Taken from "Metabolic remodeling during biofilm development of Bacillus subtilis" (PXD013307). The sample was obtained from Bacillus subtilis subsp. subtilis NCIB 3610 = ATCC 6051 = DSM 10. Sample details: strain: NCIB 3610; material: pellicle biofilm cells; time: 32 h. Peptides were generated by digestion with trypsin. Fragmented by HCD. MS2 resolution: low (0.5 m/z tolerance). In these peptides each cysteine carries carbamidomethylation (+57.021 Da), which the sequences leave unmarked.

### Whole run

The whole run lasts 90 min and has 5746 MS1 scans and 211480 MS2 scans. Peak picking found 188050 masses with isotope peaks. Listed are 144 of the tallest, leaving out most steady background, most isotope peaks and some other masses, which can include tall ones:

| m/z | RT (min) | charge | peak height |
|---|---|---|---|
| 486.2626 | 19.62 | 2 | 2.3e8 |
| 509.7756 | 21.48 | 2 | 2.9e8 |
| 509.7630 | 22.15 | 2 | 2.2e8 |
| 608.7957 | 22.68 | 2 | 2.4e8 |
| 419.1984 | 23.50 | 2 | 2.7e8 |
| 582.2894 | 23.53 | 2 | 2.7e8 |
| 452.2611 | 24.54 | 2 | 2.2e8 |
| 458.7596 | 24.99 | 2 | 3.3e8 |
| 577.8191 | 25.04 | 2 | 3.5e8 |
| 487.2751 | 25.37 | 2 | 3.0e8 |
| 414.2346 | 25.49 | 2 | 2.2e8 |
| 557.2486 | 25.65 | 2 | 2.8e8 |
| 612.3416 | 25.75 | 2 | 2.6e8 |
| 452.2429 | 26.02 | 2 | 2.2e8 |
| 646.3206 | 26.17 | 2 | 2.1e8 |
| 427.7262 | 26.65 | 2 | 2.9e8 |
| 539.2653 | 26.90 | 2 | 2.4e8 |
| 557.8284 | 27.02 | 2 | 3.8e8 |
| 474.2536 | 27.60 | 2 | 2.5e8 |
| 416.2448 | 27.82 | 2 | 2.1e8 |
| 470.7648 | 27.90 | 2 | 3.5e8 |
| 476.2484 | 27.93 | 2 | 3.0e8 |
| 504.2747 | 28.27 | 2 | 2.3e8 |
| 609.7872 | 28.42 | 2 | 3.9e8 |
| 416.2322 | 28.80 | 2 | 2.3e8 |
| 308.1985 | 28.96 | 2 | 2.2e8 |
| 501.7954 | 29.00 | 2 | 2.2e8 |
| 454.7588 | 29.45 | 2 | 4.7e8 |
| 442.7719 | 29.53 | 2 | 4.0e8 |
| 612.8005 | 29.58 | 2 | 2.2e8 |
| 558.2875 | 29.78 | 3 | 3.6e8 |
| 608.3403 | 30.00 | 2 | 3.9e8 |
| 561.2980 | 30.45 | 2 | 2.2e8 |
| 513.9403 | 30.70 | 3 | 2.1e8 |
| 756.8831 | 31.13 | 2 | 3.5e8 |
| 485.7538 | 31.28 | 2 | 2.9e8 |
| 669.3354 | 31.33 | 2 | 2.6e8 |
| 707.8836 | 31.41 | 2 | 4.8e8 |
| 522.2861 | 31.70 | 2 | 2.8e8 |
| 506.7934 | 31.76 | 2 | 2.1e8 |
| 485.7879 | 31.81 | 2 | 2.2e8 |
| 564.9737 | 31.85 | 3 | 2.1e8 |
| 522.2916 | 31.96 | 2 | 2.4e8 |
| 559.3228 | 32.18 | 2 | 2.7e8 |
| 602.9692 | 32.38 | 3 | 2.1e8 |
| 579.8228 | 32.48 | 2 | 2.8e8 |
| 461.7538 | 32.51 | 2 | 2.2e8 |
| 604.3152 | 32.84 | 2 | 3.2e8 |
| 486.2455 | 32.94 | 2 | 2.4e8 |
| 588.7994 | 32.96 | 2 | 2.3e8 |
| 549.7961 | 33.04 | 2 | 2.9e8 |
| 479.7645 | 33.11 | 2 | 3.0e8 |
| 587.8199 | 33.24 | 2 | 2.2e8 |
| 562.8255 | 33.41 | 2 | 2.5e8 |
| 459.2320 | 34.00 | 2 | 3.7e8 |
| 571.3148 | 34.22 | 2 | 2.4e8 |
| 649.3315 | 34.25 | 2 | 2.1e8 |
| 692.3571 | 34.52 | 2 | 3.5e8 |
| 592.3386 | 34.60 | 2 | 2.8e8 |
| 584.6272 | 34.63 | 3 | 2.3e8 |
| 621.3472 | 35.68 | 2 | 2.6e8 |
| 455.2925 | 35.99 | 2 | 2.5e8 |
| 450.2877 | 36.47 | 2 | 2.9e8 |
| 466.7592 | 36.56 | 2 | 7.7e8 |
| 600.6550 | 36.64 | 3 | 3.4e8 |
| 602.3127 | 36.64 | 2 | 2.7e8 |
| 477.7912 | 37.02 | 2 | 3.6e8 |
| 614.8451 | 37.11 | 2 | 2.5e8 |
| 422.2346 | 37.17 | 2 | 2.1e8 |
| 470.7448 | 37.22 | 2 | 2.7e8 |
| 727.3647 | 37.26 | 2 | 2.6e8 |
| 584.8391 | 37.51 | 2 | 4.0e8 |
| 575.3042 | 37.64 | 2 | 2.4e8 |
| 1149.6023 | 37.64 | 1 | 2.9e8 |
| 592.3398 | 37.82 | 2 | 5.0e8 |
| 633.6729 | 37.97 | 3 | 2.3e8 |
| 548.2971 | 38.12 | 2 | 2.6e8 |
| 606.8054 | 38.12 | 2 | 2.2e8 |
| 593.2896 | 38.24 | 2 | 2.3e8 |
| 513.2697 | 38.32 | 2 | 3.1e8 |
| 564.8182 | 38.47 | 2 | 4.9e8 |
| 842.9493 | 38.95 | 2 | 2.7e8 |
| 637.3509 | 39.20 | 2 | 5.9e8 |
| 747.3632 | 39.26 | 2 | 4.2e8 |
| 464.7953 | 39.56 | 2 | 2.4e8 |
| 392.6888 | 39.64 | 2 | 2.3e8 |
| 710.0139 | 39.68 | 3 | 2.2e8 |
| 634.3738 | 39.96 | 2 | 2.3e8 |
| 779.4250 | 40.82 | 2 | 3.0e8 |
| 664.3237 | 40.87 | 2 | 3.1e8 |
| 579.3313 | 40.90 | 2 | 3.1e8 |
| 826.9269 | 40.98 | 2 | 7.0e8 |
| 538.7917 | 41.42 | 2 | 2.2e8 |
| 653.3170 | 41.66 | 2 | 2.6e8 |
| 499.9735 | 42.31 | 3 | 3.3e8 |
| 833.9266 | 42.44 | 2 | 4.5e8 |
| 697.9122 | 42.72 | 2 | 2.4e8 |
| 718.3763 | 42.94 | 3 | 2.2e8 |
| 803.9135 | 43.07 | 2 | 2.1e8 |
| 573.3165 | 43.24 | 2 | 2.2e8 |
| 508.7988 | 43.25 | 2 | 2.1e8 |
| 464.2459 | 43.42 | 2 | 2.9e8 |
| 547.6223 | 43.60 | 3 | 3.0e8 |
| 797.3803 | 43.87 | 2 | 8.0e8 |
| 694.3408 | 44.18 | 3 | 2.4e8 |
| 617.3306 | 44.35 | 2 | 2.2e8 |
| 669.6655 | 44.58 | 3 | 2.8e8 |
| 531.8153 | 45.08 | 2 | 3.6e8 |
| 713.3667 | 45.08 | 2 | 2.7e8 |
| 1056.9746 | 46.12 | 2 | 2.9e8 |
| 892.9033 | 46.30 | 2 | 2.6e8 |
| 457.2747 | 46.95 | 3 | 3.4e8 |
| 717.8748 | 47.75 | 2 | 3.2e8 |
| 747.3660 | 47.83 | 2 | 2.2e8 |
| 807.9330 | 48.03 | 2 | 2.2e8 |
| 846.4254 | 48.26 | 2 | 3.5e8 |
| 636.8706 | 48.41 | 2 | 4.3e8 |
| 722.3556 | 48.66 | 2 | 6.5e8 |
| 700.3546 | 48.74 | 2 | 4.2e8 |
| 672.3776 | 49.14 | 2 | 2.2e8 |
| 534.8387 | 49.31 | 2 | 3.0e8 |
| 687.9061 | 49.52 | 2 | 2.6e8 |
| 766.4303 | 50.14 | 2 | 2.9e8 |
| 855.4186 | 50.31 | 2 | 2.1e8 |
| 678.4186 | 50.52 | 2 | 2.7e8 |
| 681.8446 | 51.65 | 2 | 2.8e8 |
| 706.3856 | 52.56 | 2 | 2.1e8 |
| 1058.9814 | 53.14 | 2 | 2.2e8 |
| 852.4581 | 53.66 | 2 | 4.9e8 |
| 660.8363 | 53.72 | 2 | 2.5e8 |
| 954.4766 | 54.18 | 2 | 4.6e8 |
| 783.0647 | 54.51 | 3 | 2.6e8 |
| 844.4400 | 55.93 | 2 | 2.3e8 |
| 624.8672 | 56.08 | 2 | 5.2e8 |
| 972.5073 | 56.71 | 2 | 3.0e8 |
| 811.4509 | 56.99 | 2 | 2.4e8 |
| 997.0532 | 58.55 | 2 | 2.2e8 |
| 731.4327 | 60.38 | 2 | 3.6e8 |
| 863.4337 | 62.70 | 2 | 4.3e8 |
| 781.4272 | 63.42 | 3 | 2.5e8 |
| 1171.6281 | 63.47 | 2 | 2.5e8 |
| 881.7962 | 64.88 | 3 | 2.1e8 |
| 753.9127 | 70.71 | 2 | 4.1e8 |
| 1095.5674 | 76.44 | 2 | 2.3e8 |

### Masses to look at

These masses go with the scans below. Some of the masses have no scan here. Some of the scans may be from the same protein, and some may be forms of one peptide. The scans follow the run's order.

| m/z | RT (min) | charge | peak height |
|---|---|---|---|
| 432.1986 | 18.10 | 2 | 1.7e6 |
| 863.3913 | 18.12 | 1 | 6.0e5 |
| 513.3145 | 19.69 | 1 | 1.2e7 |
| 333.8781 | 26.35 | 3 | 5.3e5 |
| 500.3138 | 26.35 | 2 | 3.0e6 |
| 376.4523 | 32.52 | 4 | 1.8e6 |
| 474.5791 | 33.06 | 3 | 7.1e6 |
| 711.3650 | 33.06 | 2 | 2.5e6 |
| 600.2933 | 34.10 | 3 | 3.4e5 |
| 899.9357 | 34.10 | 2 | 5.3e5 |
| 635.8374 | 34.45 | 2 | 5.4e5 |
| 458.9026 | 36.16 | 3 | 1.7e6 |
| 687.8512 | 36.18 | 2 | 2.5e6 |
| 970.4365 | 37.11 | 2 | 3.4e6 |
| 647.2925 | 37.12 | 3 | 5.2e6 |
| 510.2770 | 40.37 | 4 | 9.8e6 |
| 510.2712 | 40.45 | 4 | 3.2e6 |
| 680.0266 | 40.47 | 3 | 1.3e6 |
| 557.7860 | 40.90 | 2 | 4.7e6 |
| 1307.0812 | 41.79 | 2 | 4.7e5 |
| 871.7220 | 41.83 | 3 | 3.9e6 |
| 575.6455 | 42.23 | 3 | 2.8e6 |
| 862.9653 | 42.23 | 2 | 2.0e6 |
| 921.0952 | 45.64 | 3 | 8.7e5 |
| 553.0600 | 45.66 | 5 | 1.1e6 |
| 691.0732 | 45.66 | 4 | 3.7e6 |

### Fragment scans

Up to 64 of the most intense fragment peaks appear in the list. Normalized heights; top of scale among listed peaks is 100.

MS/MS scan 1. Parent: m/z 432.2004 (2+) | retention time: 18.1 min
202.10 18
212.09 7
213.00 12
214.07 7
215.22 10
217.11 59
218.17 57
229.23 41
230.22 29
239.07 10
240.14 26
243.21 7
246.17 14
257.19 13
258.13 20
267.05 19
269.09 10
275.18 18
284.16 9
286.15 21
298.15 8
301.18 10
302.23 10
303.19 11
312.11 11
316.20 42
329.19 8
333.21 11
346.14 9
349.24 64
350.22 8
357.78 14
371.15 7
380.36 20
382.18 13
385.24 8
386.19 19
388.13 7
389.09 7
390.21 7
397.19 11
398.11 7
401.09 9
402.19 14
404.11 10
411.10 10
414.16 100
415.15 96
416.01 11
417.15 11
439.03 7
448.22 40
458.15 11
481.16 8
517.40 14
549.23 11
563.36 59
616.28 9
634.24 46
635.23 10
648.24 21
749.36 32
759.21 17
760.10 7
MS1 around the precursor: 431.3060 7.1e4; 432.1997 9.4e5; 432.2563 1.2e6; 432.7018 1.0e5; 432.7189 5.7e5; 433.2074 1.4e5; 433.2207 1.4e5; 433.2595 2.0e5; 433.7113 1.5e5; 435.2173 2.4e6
Leading candidate: NDADVMAK - near certain
From: UDP-N-acetylmuramoyl-L-alanyl-D-glutamate--2,6-diaminopimelate ligase (murE, Q03523)
Marked peaks: a2 = 202.10, b2-18 = 212.09, b2-17 = 213.00, b3-17 = 284.16, b3 = 301.18, y3 = 349.24, y3+i = 350.22, a4 = 388.13, y4 = 448.22, y5 = 563.36, y6 = 634.24, y6+i = 635.23, y7 = 749.36

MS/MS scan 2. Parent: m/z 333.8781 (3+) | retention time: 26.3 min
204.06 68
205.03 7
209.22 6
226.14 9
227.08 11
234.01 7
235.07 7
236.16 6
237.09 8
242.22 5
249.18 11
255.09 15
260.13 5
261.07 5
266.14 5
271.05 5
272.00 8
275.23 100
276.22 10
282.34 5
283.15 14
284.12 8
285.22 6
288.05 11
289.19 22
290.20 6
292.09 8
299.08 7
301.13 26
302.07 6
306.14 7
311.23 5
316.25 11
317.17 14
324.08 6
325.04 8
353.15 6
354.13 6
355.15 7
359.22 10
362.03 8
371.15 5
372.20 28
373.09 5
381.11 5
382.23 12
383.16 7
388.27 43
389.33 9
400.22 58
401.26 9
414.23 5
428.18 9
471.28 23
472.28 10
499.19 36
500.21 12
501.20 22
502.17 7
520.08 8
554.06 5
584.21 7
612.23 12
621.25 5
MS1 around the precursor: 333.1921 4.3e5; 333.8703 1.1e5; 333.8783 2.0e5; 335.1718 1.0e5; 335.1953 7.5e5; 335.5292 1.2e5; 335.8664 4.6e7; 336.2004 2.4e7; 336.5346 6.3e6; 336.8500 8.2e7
Leading candidate: KGDVVLIAGK - near certain
From: UDP-N-acetylmuramoyl-L-alanyl-D-glutamate--2,6-diaminopimelate ligase (murE, Q03523)
Marked peaks: y2 = 204.06, y3 = 275.23, b3-18 = 283.15, b3 = 301.13, b4-18 = 382.23, y4 = 388.27, y4+i = 389.33, b4 = 400.22, b4+i = 401.26, b5 = 499.19, b5+i = 500.21, y5 = 501.20, y5+i = 502.17, b6 = 612.23

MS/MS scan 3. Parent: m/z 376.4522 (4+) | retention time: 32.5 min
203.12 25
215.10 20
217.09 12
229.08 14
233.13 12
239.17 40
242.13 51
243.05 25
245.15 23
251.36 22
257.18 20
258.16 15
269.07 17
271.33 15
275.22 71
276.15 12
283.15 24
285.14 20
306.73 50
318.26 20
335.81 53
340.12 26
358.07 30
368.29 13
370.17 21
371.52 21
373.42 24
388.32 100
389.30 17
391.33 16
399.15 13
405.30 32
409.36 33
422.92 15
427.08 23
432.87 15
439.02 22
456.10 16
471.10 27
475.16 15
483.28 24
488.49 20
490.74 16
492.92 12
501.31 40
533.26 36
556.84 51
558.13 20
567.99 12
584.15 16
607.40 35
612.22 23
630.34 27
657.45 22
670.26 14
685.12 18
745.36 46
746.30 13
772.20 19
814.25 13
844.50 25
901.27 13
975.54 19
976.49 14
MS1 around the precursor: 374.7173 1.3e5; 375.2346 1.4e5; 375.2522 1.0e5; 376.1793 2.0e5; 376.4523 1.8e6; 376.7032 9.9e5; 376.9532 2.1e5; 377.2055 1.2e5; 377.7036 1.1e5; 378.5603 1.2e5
Leading candidate: TSTTHMVDEILKK - near certain
From: UDP-N-acetylmuramoyl-L-alanyl-D-glutamate--2,6-diaminopimelate ligase (murE, Q03523)
Marked peaks: y4(2+) = 251.36, y2-18 = 257.18, y2 = 275.22, y6(2+) = 373.42, y3 = 388.32, y3+i = 389.30, y10(3+) = 405.30, y7(2+) = 422.92, y4-18 = 483.28, y8(2+) = 488.49, y4 = 501.31, y9(2+) = 556.84, b10(2+) = 558.13, y10(2+) = 607.40, y5 = 630.34, y6 = 745.36, y6+i = 746.30, y7 = 844.50, y8 = 975.54, y8+i = 976.49

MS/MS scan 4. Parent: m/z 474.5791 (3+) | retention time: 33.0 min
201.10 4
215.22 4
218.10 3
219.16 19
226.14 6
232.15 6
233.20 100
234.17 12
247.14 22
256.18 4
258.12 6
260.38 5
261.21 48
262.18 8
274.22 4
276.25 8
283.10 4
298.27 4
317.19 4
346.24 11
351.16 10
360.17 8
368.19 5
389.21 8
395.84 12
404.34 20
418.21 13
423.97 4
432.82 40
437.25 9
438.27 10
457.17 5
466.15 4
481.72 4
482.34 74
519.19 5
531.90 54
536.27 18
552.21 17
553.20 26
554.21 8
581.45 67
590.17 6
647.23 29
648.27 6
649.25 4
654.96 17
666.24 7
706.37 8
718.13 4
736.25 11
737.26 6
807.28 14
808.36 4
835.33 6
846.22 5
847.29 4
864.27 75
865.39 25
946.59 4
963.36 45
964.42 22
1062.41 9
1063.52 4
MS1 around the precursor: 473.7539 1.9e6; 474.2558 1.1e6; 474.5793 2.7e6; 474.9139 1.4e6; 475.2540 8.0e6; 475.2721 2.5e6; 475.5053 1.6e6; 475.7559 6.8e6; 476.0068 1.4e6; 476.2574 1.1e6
Leading candidate: LFVVVGCGGDRDK - near certain
From: UDP-N-acetylmuramoyl-L-alanyl-D-glutamate--2,6-diaminopimelate ligase (murE, Q03523)
Marked peaks: a2 = 233.20, b2 = 261.21, b3 = 360.17, y7(2+) = 404.34, y3 = 418.21, y8(2+) = 432.82, y9(2+) = 482.34, y10(2+) = 531.90, y11(2+) = 581.45, y5 = 590.17, y6 = 647.23, y6+i = 648.27, y12(2+) = 654.96, y7 = 807.28, y7+i = 808.36, y8 = 864.27, y8+i = 865.39, y9 = 963.36, y9+i = 964.42, y10 = 1062.41, y10+i = 1063.52

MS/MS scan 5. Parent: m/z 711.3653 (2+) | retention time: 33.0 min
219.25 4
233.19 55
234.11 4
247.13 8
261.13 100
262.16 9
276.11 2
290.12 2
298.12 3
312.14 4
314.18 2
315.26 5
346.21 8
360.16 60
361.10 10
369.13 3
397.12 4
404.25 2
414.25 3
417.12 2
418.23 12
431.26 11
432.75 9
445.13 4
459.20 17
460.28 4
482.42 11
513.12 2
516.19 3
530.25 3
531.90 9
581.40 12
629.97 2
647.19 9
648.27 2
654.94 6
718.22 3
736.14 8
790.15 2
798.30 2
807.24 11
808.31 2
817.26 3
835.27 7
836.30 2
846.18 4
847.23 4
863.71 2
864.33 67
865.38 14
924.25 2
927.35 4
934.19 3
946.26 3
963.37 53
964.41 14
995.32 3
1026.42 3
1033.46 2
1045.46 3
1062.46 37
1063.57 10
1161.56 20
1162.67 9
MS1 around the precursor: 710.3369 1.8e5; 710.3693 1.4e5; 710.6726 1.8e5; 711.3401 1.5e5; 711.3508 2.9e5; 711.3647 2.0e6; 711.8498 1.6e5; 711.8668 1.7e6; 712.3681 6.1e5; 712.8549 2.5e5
Same neutral mass as scan 4, in a different charge state and at about the same time. Recurring here: scan 4's y8, y8(2+), y9, y9(2+), y10, y10(2+), y11(2+) and y12(2+).
Leading candidate: LFVVVGCGGDRDK - near certain
From: UDP-N-acetylmuramoyl-L-alanyl-D-glutamate--2,6-diaminopimelate ligase (murE, Q03523)
Marked peaks: a2 = 233.19, b2 = 261.13, b3 = 360.16, b3+i = 361.10, y7(2+) = 404.25, y3 = 418.23, a4 = 431.26, y8(2+) = 432.75, b4 = 459.20, b4+i = 460.28, y9(2+) = 482.42, y4-17 = 516.19, a5 = 530.25, y10(2+) = 531.90, y11(2+) = 581.40, y6 = 647.19, y6+i = 648.27, y12(2+) = 654.94, y7 = 807.24, y7+i = 808.31, y8 = 864.33, y8+i = 865.38, y9 = 963.37, y9+i = 964.41, y10-17 = 1045.46, y10 = 1062.46, y10+i = 1063.57, y11 = 1161.56, y11+i = 1162.67

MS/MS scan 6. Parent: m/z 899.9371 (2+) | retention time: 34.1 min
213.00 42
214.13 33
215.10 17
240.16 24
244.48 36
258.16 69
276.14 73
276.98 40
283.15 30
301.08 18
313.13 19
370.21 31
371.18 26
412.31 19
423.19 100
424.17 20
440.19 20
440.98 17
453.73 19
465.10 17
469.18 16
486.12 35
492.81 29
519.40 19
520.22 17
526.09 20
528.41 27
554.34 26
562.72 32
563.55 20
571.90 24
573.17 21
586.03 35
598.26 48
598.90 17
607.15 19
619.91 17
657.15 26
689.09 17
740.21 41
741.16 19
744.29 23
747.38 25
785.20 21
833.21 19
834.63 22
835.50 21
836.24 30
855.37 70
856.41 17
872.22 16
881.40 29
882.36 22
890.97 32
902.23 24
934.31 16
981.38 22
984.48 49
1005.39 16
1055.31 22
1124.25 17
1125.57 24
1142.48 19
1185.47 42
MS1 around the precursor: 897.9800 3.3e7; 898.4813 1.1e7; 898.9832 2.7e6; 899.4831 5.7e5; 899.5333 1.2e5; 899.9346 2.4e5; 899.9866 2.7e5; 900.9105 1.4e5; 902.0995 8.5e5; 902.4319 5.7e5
Leading candidate: RAVLNADDEASAYFEK - near certain
From: UDP-N-acetylmuramoyl-L-alanyl-D-glutamate--2,6-diaminopimelate ligase (murE, Q03523)
Marked peaks: y2 = 276.14, a4 = 412.31, y3 = 423.19, y3+i = 424.17, b4 = 440.19, b9(2+) = 492.81, b10(2+) = 528.41, b5 = 554.34, b11(2+) = 571.90, y5 = 657.15, b7 = 740.21, b7+i = 741.16, y6 = 744.29, b8 = 855.37, b8+i = 856.41, precursor-18(2+) = 890.97, b9 = 984.48, b11 = 1142.48

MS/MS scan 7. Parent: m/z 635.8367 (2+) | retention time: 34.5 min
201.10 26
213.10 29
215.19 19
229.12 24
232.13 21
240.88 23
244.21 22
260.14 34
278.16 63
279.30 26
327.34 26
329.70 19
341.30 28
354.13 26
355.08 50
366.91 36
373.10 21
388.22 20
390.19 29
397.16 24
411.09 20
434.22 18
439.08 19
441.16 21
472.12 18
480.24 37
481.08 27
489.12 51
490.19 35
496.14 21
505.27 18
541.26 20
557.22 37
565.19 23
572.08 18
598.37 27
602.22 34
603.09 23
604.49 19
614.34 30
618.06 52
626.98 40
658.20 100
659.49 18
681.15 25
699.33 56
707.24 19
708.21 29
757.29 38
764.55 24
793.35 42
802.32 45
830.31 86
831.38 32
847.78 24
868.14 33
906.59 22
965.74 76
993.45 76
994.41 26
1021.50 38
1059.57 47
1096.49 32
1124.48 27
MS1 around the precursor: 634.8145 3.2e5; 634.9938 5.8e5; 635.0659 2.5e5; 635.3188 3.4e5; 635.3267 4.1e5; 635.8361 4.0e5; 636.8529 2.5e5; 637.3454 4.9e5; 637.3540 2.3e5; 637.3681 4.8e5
Leading candidate: RTGLIGTMYMK - near certain
From: UDP-N-acetylmuramoyl-L-alanyl-D-glutamate--2,6-diaminopimelate ligase (murE, Q03523)
Marked peaks: y2-18 = 260.14, y2 = 278.16, b4-17 = 411.09, y3 = 441.16, b5 = 541.26, y4 = 572.08, b6 = 598.37, precursor-18(2+) = 626.98, b7 = 699.33, b8 = 830.31, b8+i = 831.38, b9 = 993.45, b9+i = 994.41, b10 = 1124.48

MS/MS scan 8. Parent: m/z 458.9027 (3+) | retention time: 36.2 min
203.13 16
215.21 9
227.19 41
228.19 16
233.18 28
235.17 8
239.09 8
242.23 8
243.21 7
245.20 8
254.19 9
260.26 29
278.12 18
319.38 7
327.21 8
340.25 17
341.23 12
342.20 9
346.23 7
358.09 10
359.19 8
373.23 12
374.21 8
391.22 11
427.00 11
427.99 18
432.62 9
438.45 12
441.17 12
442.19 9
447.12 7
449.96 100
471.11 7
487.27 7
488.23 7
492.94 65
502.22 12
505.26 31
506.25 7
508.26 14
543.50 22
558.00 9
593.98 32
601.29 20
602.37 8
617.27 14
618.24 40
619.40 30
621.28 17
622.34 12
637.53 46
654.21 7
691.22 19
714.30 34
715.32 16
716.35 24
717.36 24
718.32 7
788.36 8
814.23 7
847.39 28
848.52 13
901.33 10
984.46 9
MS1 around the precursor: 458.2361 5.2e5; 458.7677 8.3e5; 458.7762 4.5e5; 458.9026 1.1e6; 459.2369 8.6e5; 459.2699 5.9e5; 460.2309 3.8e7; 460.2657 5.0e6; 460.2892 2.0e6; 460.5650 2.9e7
Against scan 3, the neutral mass is about 128.09 Da lighter. Shifted by that mass: that scan's y3 to 260.26 (y2 here), y4 to 373.23 (y3 here), y5 to 502.22 (y4 here), y6 to 617.27 (y5 here), y7 to 716.35 (y6 here).
Leading candidate: TSTTHMVDEILK - near certain
From: UDP-N-acetylmuramoyl-L-alanyl-D-glutamate--2,6-diaminopimelate ligase (murE, Q03523)
Marked peaks: y2-18 = 242.23, y2 = 260.26, y3 = 373.23, b4 = 391.22, y8(2+) = 492.94, y4 = 502.22, y9(2+) = 543.50, y10(2+) = 593.98, y5 = 617.27, y11(2+) = 637.53, y6 = 716.35, y7 = 847.39, y7+i = 848.52, y8 = 984.46

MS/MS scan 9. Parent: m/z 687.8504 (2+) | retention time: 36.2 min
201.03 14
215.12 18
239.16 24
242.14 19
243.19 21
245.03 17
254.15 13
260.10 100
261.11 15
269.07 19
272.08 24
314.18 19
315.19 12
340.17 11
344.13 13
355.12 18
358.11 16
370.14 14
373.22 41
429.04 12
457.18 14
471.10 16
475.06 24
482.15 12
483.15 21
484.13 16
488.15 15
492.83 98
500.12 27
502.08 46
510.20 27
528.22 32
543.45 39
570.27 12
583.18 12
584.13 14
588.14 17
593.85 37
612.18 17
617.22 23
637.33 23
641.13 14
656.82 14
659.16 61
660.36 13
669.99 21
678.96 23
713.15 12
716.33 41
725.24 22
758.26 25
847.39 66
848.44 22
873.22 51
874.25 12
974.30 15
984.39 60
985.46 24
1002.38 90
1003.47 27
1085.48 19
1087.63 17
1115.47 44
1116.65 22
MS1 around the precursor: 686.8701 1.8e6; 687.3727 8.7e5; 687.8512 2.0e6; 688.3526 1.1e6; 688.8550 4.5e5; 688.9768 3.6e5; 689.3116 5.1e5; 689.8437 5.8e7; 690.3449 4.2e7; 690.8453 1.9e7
Same neutral mass as scan 8, in a different charge state and at about the same time. The peaks in common include that scan's y5, y6, y7, y8, y8(2+), y9(2+), y10(2+) and y11(2+).
Leading candidate: TSTTHMVDEILK - near certain
From: UDP-N-acetylmuramoyl-L-alanyl-D-glutamate--2,6-diaminopimelate ligase (murE, Q03523)
Marked peaks: y2-18 = 242.14, y2 = 260.10, b3-18 = 272.08, y3-18 = 355.12, y3 = 373.22, y8(2+) = 492.83, a5 = 500.12, y4 or b9(2+) = 502.08, b5-18 = 510.20, b5 = 528.22, y9(2+) = 543.45, y10(2+) = 593.85, y5 = 617.22, y11(2+) = 637.33, b6-18 = 641.13, b6 = 659.16, precursor-18(2+) = 678.96, y6 = 716.33, b7 = 758.26, y7 = 847.39, y7+i = 848.44, b8 = 873.22, b8+i = 874.25, a9 = 974.30, y8 = 984.39, y8+i = 985.46, b9 = 1002.38, b9+i = 1003.47, y9 = 1085.48, b10 = 1115.47, b10+i = 1116.65

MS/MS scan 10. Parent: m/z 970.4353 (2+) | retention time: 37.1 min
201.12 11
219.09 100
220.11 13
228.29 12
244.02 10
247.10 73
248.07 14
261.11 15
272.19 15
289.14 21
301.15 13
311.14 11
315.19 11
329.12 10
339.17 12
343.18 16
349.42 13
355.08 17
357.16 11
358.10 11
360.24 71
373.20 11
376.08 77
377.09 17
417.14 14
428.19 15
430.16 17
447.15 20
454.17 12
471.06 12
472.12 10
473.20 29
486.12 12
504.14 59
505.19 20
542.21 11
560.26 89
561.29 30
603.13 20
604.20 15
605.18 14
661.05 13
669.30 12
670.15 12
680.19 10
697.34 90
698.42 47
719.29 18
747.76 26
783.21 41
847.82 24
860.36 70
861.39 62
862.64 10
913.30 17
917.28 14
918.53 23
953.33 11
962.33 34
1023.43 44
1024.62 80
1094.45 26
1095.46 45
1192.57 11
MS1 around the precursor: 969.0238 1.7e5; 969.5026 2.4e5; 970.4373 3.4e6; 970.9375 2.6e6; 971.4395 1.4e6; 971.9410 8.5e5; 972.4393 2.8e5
Leading candidate: DMEAGVENAYYHSIANR - near certain
From: UDP-N-acetylmuramoyl-L-alanyl-D-glutamate--2,6-diaminopimelate ligase (murE, Q03523)
Marked peaks: a2 = 219.09, b2 = 247.10, y2 = 289.14, y3-17 = 343.18, b3-18 = 358.10, y3 = 360.24, b3 = 376.08, b3+i = 377.09, b4 = 447.15, y4 = 473.20, b5-18 = 486.12, b5 = 504.14, b5+i = 505.19, y5 = 560.26, y5+i = 561.29, b6 = 603.13, y11(2+) = 669.30, y6 = 697.34, y6+i = 698.42, y14(2+) = 783.21, y7 = 860.36, b9 = 917.28, y8 = 1023.43, y9 = 1094.45

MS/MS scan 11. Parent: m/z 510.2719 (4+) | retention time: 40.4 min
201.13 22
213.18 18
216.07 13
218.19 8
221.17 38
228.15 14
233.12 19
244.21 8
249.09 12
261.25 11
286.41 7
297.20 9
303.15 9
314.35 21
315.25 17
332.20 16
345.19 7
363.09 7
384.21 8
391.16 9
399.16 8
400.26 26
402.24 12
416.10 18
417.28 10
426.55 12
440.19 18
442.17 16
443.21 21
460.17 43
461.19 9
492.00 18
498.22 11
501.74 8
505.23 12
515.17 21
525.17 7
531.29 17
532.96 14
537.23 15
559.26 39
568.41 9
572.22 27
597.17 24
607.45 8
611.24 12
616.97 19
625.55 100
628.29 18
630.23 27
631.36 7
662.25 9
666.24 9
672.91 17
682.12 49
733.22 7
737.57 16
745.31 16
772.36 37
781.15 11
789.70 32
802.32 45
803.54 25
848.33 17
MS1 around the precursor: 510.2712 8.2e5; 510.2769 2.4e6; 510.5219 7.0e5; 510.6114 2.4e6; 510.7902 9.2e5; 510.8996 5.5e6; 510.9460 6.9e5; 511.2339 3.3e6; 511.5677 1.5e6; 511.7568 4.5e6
Leading candidate: SLLFSQLGGAFNHEHPKR - near certain
From: UDP-N-acetylmuramoyl-L-alanyl-D-glutamate--2,6-diaminopimelate ligase (murE, Q03523)
Marked peaks: b2 = 201.13, y2 = 303.15, b3 = 314.35, y3 = 400.26, y4 = 537.23, y9(2+) = 568.41, y10(2+) = 597.17, y11(2+) = 625.55, y12(2+) = 682.12, y14(2+) = 789.70

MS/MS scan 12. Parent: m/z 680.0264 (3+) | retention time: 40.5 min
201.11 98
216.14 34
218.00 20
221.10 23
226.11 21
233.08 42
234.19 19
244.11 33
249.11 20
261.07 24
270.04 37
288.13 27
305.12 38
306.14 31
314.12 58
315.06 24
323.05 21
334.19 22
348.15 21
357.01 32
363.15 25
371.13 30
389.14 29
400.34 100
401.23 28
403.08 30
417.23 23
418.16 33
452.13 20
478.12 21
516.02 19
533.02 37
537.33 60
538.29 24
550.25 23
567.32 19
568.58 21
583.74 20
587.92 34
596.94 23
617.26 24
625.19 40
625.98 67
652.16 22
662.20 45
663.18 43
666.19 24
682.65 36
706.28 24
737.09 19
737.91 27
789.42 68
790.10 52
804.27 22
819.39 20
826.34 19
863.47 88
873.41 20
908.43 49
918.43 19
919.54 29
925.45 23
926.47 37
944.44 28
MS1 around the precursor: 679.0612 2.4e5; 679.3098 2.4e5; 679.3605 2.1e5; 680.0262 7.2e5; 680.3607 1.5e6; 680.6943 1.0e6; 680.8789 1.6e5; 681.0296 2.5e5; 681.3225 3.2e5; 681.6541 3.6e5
The same neutral mass as scan 11, at another charge and at about the same time. Recurring here: that scan's b2, b3, y3, y4, y9(2+), y10(2+) and y11(2+).
Leading candidate: SLLFSQLGGAFNHEHPKR - near certain
From: UDP-N-acetylmuramoyl-L-alanyl-D-glutamate--2,6-diaminopimelate ligase (murE, Q03523)
Marked peaks: b2 = 201.11, b3 = 314.12, y3 = 400.34, y3+i = 401.23, y4 = 537.33, y4+i = 538.29, y9(2+) = 568.58, y10(2+) = 596.94, y11(2+) = 625.19, b7 or y14(2+) = 789.42, y16(2+) = 919.54

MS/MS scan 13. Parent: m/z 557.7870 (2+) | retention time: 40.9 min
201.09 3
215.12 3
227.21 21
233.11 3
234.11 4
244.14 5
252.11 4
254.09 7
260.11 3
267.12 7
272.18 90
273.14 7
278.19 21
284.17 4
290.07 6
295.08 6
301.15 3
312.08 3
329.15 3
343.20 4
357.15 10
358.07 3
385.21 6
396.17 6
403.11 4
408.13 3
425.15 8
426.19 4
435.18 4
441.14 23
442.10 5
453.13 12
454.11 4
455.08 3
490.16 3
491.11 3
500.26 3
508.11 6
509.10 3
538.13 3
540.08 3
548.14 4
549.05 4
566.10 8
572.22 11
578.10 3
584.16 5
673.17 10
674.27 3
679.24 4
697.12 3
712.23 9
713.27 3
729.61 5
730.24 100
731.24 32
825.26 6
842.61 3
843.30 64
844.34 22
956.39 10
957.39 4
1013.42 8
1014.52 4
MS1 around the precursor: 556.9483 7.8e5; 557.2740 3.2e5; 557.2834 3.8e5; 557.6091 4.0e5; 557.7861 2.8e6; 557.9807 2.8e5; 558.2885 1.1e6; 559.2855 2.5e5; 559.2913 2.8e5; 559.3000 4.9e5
Compared with scan 7, the neutral mass is about 156.10 Da lighter. The peaks in common include scan 7's y2, y3 and y4. Moved by the same mass: that scan's b5 to 385.21 (b4 here).
Leading candidate: TGLIGTMYMK - near certain
From: UDP-N-acetylmuramoyl-L-alanyl-D-glutamate--2,6-diaminopimelate ligase (murE, Q03523)
Marked peaks: a3 = 244.14, b3-18 = 254.09, y2-18 = 260.11, b3 = 272.18, y2 = 278.19, a4 = 357.15, b4 = 385.21, y3 = 441.14, y4 = 572.22, y5 = 673.17, y6-18 = 712.23, y6 = 730.24, y6+i = 731.24, y7-18 = 825.26, y7 = 843.30, y7+i = 844.34, y8 = 956.39, y8+i = 957.39, y9 = 1013.42, y9+i = 1014.52

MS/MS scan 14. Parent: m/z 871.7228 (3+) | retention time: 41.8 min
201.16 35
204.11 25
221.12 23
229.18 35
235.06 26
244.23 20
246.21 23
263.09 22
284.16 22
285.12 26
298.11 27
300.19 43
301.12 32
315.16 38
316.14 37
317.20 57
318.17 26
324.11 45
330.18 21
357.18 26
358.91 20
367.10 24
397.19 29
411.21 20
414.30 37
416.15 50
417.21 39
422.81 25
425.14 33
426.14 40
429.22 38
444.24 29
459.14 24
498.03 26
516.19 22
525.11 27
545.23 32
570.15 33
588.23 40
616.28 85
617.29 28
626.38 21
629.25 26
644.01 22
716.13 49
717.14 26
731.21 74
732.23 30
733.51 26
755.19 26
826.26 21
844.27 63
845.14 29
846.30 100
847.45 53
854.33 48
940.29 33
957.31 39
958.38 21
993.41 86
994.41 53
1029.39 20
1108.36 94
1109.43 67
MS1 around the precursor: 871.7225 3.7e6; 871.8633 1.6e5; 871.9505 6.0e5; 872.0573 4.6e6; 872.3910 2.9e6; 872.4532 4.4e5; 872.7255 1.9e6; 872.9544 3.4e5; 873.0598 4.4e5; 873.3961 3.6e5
Leading candidate: GHETYQQIGNETFDFDDAEVAAR - near certain
From: UDP-N-acetylmuramoyl-L-alanyl-D-glutamate--2,6-diaminopimelate ligase (murE, Q03523)
Marked peaks: y2 = 246.21, y3 = 317.20, b3 = 324.11, b6(2+) = 358.91, y4 = 416.15, b7(2+) = 422.81, b4 = 425.14, y5 = 545.23, b5-18 = 570.15, b5 = 588.23, y6 = 616.28, y6+i = 617.29, b11(2+) = 629.25, b6 = 716.13, b6+i = 717.14, y7 = 731.21, y7+i = 732.23, b7-18 = 826.26, b7 = 844.27, b7+i = 845.14, y8 = 846.30, y8+i = 847.45, b8 = 957.31, b8+i = 958.38, y9 = 993.41, y9+i = 994.41, y10 = 1108.36, y10+i = 1109.43

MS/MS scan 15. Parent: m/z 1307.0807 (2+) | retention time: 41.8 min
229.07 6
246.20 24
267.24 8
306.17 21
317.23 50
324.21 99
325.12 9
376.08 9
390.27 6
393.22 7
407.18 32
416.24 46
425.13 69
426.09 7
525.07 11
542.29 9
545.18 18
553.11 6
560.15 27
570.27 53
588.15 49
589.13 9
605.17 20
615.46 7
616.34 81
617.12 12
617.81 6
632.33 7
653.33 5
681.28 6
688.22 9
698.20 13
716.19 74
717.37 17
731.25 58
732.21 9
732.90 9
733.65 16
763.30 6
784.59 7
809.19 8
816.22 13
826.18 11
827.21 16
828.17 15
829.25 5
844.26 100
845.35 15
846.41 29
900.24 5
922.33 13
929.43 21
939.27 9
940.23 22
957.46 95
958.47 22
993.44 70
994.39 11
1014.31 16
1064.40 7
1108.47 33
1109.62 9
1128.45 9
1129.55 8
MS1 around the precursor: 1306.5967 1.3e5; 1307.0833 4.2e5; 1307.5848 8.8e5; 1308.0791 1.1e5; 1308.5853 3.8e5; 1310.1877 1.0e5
The same neutral mass as scan 14, in a different charge state and at about the same time. Recurring here: that scan's y3, y4, y5, y6, y7, y8, y9 and y10.
Leading candidate: GHETYQQIGNETFDFDDAEVAAR - near certain
From: UDP-N-acetylmuramoyl-L-alanyl-D-glutamate--2,6-diaminopimelate ligase (murE, Q03523)
Marked peaks: y2-17 = 229.07, y2 = 246.20, b3-18 = 306.17, y3 = 317.23, b3 = 324.21, b4-18 = 407.18, y4 = 416.24, b4 = 425.13, b4+i = 426.09, y5 = 545.18, a5 = 560.15, b5-18 = 570.27, b5 = 588.15, b5+i = 589.13, y6 = 616.34, a6 = 688.22, b6-18 = 698.20, b6 = 716.19, b6+i = 717.37, y7 = 731.25, y7+i = 732.21, a7 = 816.22, b7-18 = 826.18, b7-17 = 827.21, b7 = 844.26, b7+i = 845.35, y8 = 846.41, a8 = 929.43, b8-18 = 939.27, b8 = 957.46, b8+i = 958.47, y9 = 993.44, y9+i = 994.39, b9 = 1014.31, y10 = 1108.47, y10+i = 1109.62, b10 = 1128.45, b10+i = 1129.55

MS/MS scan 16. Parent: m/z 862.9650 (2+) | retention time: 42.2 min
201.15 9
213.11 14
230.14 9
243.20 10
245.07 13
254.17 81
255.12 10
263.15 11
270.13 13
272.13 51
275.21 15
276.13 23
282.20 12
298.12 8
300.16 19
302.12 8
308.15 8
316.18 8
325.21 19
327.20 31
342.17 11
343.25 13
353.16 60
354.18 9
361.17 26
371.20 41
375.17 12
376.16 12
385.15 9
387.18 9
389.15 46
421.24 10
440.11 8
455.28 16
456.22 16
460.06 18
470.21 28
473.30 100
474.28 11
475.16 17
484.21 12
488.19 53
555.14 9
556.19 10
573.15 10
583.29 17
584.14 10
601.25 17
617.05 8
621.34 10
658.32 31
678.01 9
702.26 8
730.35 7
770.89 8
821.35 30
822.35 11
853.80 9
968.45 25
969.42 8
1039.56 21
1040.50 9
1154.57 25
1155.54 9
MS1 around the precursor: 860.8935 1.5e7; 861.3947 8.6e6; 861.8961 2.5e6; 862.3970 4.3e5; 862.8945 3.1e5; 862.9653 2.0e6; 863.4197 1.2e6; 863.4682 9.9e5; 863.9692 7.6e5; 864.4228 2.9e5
Leading candidate: ALSVLSDAFYGQPTKK - near certain
From: UDP-N-acetylmuramoyl-L-alanyl-D-glutamate--2,6-diaminopimelate ligase (murE, Q03523)
Marked peaks: b3-18 = 254.17, b3 = 272.13, y2 = 275.21, a4 = 343.25, b4-18 = 353.16, b4-18+i = 354.18, b4 = 371.20, y3 = 376.16, y4-18 = 455.28, y4-17 or a5 = 456.22, y4 = 473.30, y4+i = 474.28, b5 = 484.21, y5-18 = 583.29, y5 = 601.25, y11(2+) = 621.34, y6 = 658.32, y12(2+) = 678.01, y14(2+) = 770.89, y7 = 821.35, y7+i = 822.35, precursor-18(2+) = 853.80, y8 = 968.45, y8+i = 969.42, y9 = 1039.56, y9+i = 1040.50, y10 = 1154.57, y10+i = 1155.54

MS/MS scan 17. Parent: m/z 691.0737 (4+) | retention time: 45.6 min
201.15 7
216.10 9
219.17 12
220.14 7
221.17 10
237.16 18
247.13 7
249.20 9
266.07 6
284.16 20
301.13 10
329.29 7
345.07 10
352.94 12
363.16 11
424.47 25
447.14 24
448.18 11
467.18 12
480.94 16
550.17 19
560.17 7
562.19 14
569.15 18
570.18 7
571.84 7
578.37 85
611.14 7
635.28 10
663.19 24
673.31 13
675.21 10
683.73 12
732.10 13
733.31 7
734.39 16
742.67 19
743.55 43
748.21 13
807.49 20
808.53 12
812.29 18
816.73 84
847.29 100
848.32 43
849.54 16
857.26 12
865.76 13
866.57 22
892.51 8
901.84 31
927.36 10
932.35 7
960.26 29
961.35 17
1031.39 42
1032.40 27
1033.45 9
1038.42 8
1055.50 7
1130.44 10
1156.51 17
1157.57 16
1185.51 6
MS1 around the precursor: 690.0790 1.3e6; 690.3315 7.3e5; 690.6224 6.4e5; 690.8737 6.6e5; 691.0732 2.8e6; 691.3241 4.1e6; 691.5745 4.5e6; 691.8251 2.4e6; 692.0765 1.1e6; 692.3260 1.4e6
Leading candidate: VHGCDYDIAVFTNLTQDHLDYHK - near certain
From: UDP-N-acetylmuramoyl-L-alanyl-D-glutamate--2,6-diaminopimelate ligase (murE, Q03523)
Marked peaks: b2 = 237.16, y2 = 284.16, y3 = 447.14, b8(2+) = 480.94, y4 = 562.19, b5 = 569.15, b5+i = 570.18, y10(2+) = 635.28, y5 = 675.21, b6 or y18(3+) = 732.10, y13-18(2+) = 807.49, y6 = 812.29, y13(2+) = 816.73, b7 = 847.29, b7+i = 848.32, y14(2+) = 865.76, y15-18(2+) = 892.51, y15(2+) = 901.84, y7 = 927.36, a8 = 932.35, b8 = 960.26, b8+i = 961.35, b9 = 1031.39, b9+i = 1032.40, y8-17 = 1038.42, y8 = 1055.50, b10 = 1130.44, y9 = 1156.51

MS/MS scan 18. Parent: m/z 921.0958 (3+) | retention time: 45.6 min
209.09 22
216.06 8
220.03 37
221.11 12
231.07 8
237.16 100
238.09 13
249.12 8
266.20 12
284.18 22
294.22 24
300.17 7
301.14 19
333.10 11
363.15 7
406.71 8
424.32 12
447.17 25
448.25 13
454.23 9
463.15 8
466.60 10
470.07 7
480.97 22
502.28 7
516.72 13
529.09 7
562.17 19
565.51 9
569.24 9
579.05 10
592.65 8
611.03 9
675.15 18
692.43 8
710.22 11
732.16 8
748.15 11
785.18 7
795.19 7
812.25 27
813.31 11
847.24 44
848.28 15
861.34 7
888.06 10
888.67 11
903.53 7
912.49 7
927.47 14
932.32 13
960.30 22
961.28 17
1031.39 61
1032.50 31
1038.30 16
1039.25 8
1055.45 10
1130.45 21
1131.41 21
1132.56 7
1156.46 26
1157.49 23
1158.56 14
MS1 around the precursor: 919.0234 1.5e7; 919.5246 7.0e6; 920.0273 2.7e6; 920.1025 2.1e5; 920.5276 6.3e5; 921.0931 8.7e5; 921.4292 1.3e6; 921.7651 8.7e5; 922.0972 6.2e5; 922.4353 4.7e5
Same neutral mass as scan 17, at another charge and at about the same time. The peaks in common include that scan's y2, y3, y4, y5, y6, y7, y8 and y9.
Leading candidate: VHGCDYDIAVFTNLTQDHLDYHK - near certain
From: UDP-N-acetylmuramoyl-L-alanyl-D-glutamate--2,6-diaminopimelate ligase (murE, Q03523)
Marked peaks: a2 = 209.09, b2 = 237.16, a3 or y2-18 = 266.20, y2 = 284.18, b3 = 294.22, y6(2+) = 406.71, b7(2+) = 424.32, y3 = 447.17, b4 = 454.23, y4 = 562.17, b5 = 569.24, y5 = 675.15, y11(2+) = 692.43, b6 = 732.16, y6 = 812.25, y6+i = 813.31, b7 = 847.24, b7+i = 848.28, y7 = 927.47, a8 = 932.32, b8 = 960.30, b8+i = 961.28, b9 = 1031.39, b9+i = 1032.50, y8 = 1055.45, b10 = 1130.45, y9 = 1156.46, y9+i = 1157.49

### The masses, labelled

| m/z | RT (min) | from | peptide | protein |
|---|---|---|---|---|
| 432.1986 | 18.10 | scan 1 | NDADVMAK | murE |
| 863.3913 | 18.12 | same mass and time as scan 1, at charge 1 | NDADVMAK | murE |
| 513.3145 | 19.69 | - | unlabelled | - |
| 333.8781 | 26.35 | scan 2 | KGDVVLIAGK | murE |
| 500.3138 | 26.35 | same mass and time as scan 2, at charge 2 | KGDVVLIAGK | murE |
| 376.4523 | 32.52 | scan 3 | TSTTHMVDEILKK | murE |
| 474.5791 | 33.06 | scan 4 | LFVVVGCGGDRDK | murE |
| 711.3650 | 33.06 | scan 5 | LFVVVGCGGDRDK | murE |
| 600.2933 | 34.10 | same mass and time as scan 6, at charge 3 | RAVLNADDEASAYFEK | murE |
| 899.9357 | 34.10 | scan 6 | RAVLNADDEASAYFEK | murE |
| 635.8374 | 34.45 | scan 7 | RTGLIGTMYMK | murE |
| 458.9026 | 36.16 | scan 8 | TSTTHMVDEILK | murE |
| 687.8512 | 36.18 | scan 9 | TSTTHMVDEILK | murE |
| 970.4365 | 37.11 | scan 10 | DMEAGVENAYYHSIANR | murE |
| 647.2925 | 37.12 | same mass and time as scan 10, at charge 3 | DMEAGVENAYYHSIANR | murE |
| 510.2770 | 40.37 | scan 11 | SLLFSQLGGAFNHEHPKR | murE |
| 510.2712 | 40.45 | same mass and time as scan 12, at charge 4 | SLLFSQLGGAFNHEHPKR | murE |
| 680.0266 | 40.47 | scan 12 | SLLFSQLGGAFNHEHPKR | murE |
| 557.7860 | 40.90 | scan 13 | TGLIGTMYMK | murE |
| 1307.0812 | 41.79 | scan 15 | GHETYQQIGNETFDFDDAEVAAR | murE |
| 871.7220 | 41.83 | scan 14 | GHETYQQIGNETFDFDDAEVAAR | murE |
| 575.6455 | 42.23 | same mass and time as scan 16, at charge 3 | ALSVLSDAFYGQPTKK | murE |
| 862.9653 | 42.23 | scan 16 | ALSVLSDAFYGQPTKK | murE |
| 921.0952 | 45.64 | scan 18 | VHGCDYDIAVFTNLTQDHLDYHK | murE |
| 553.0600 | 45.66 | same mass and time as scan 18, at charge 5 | VHGCDYDIAVFTNLTQDHLDYHK | murE |
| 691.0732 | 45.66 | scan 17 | VHGCDYDIAVFTNLTQDHLDYHK | murE |

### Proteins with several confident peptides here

- Scans 1, 2, 3, 4, 5, 6, 7, 8, 9, 10, 11, 12, 13, 14, 15, 16, 17 and 18: 13 peptides of UDP-N-acetylmuramoyl-L-alanyl-D-glutamate--2,6-diaminopimelate ligase (murE, Q03523). These scans cover residues 86-101, 114-126, 130-140, 187-209, 219-251, 264-271, 374-386, 421-437 and 450-482 of its 494 residues.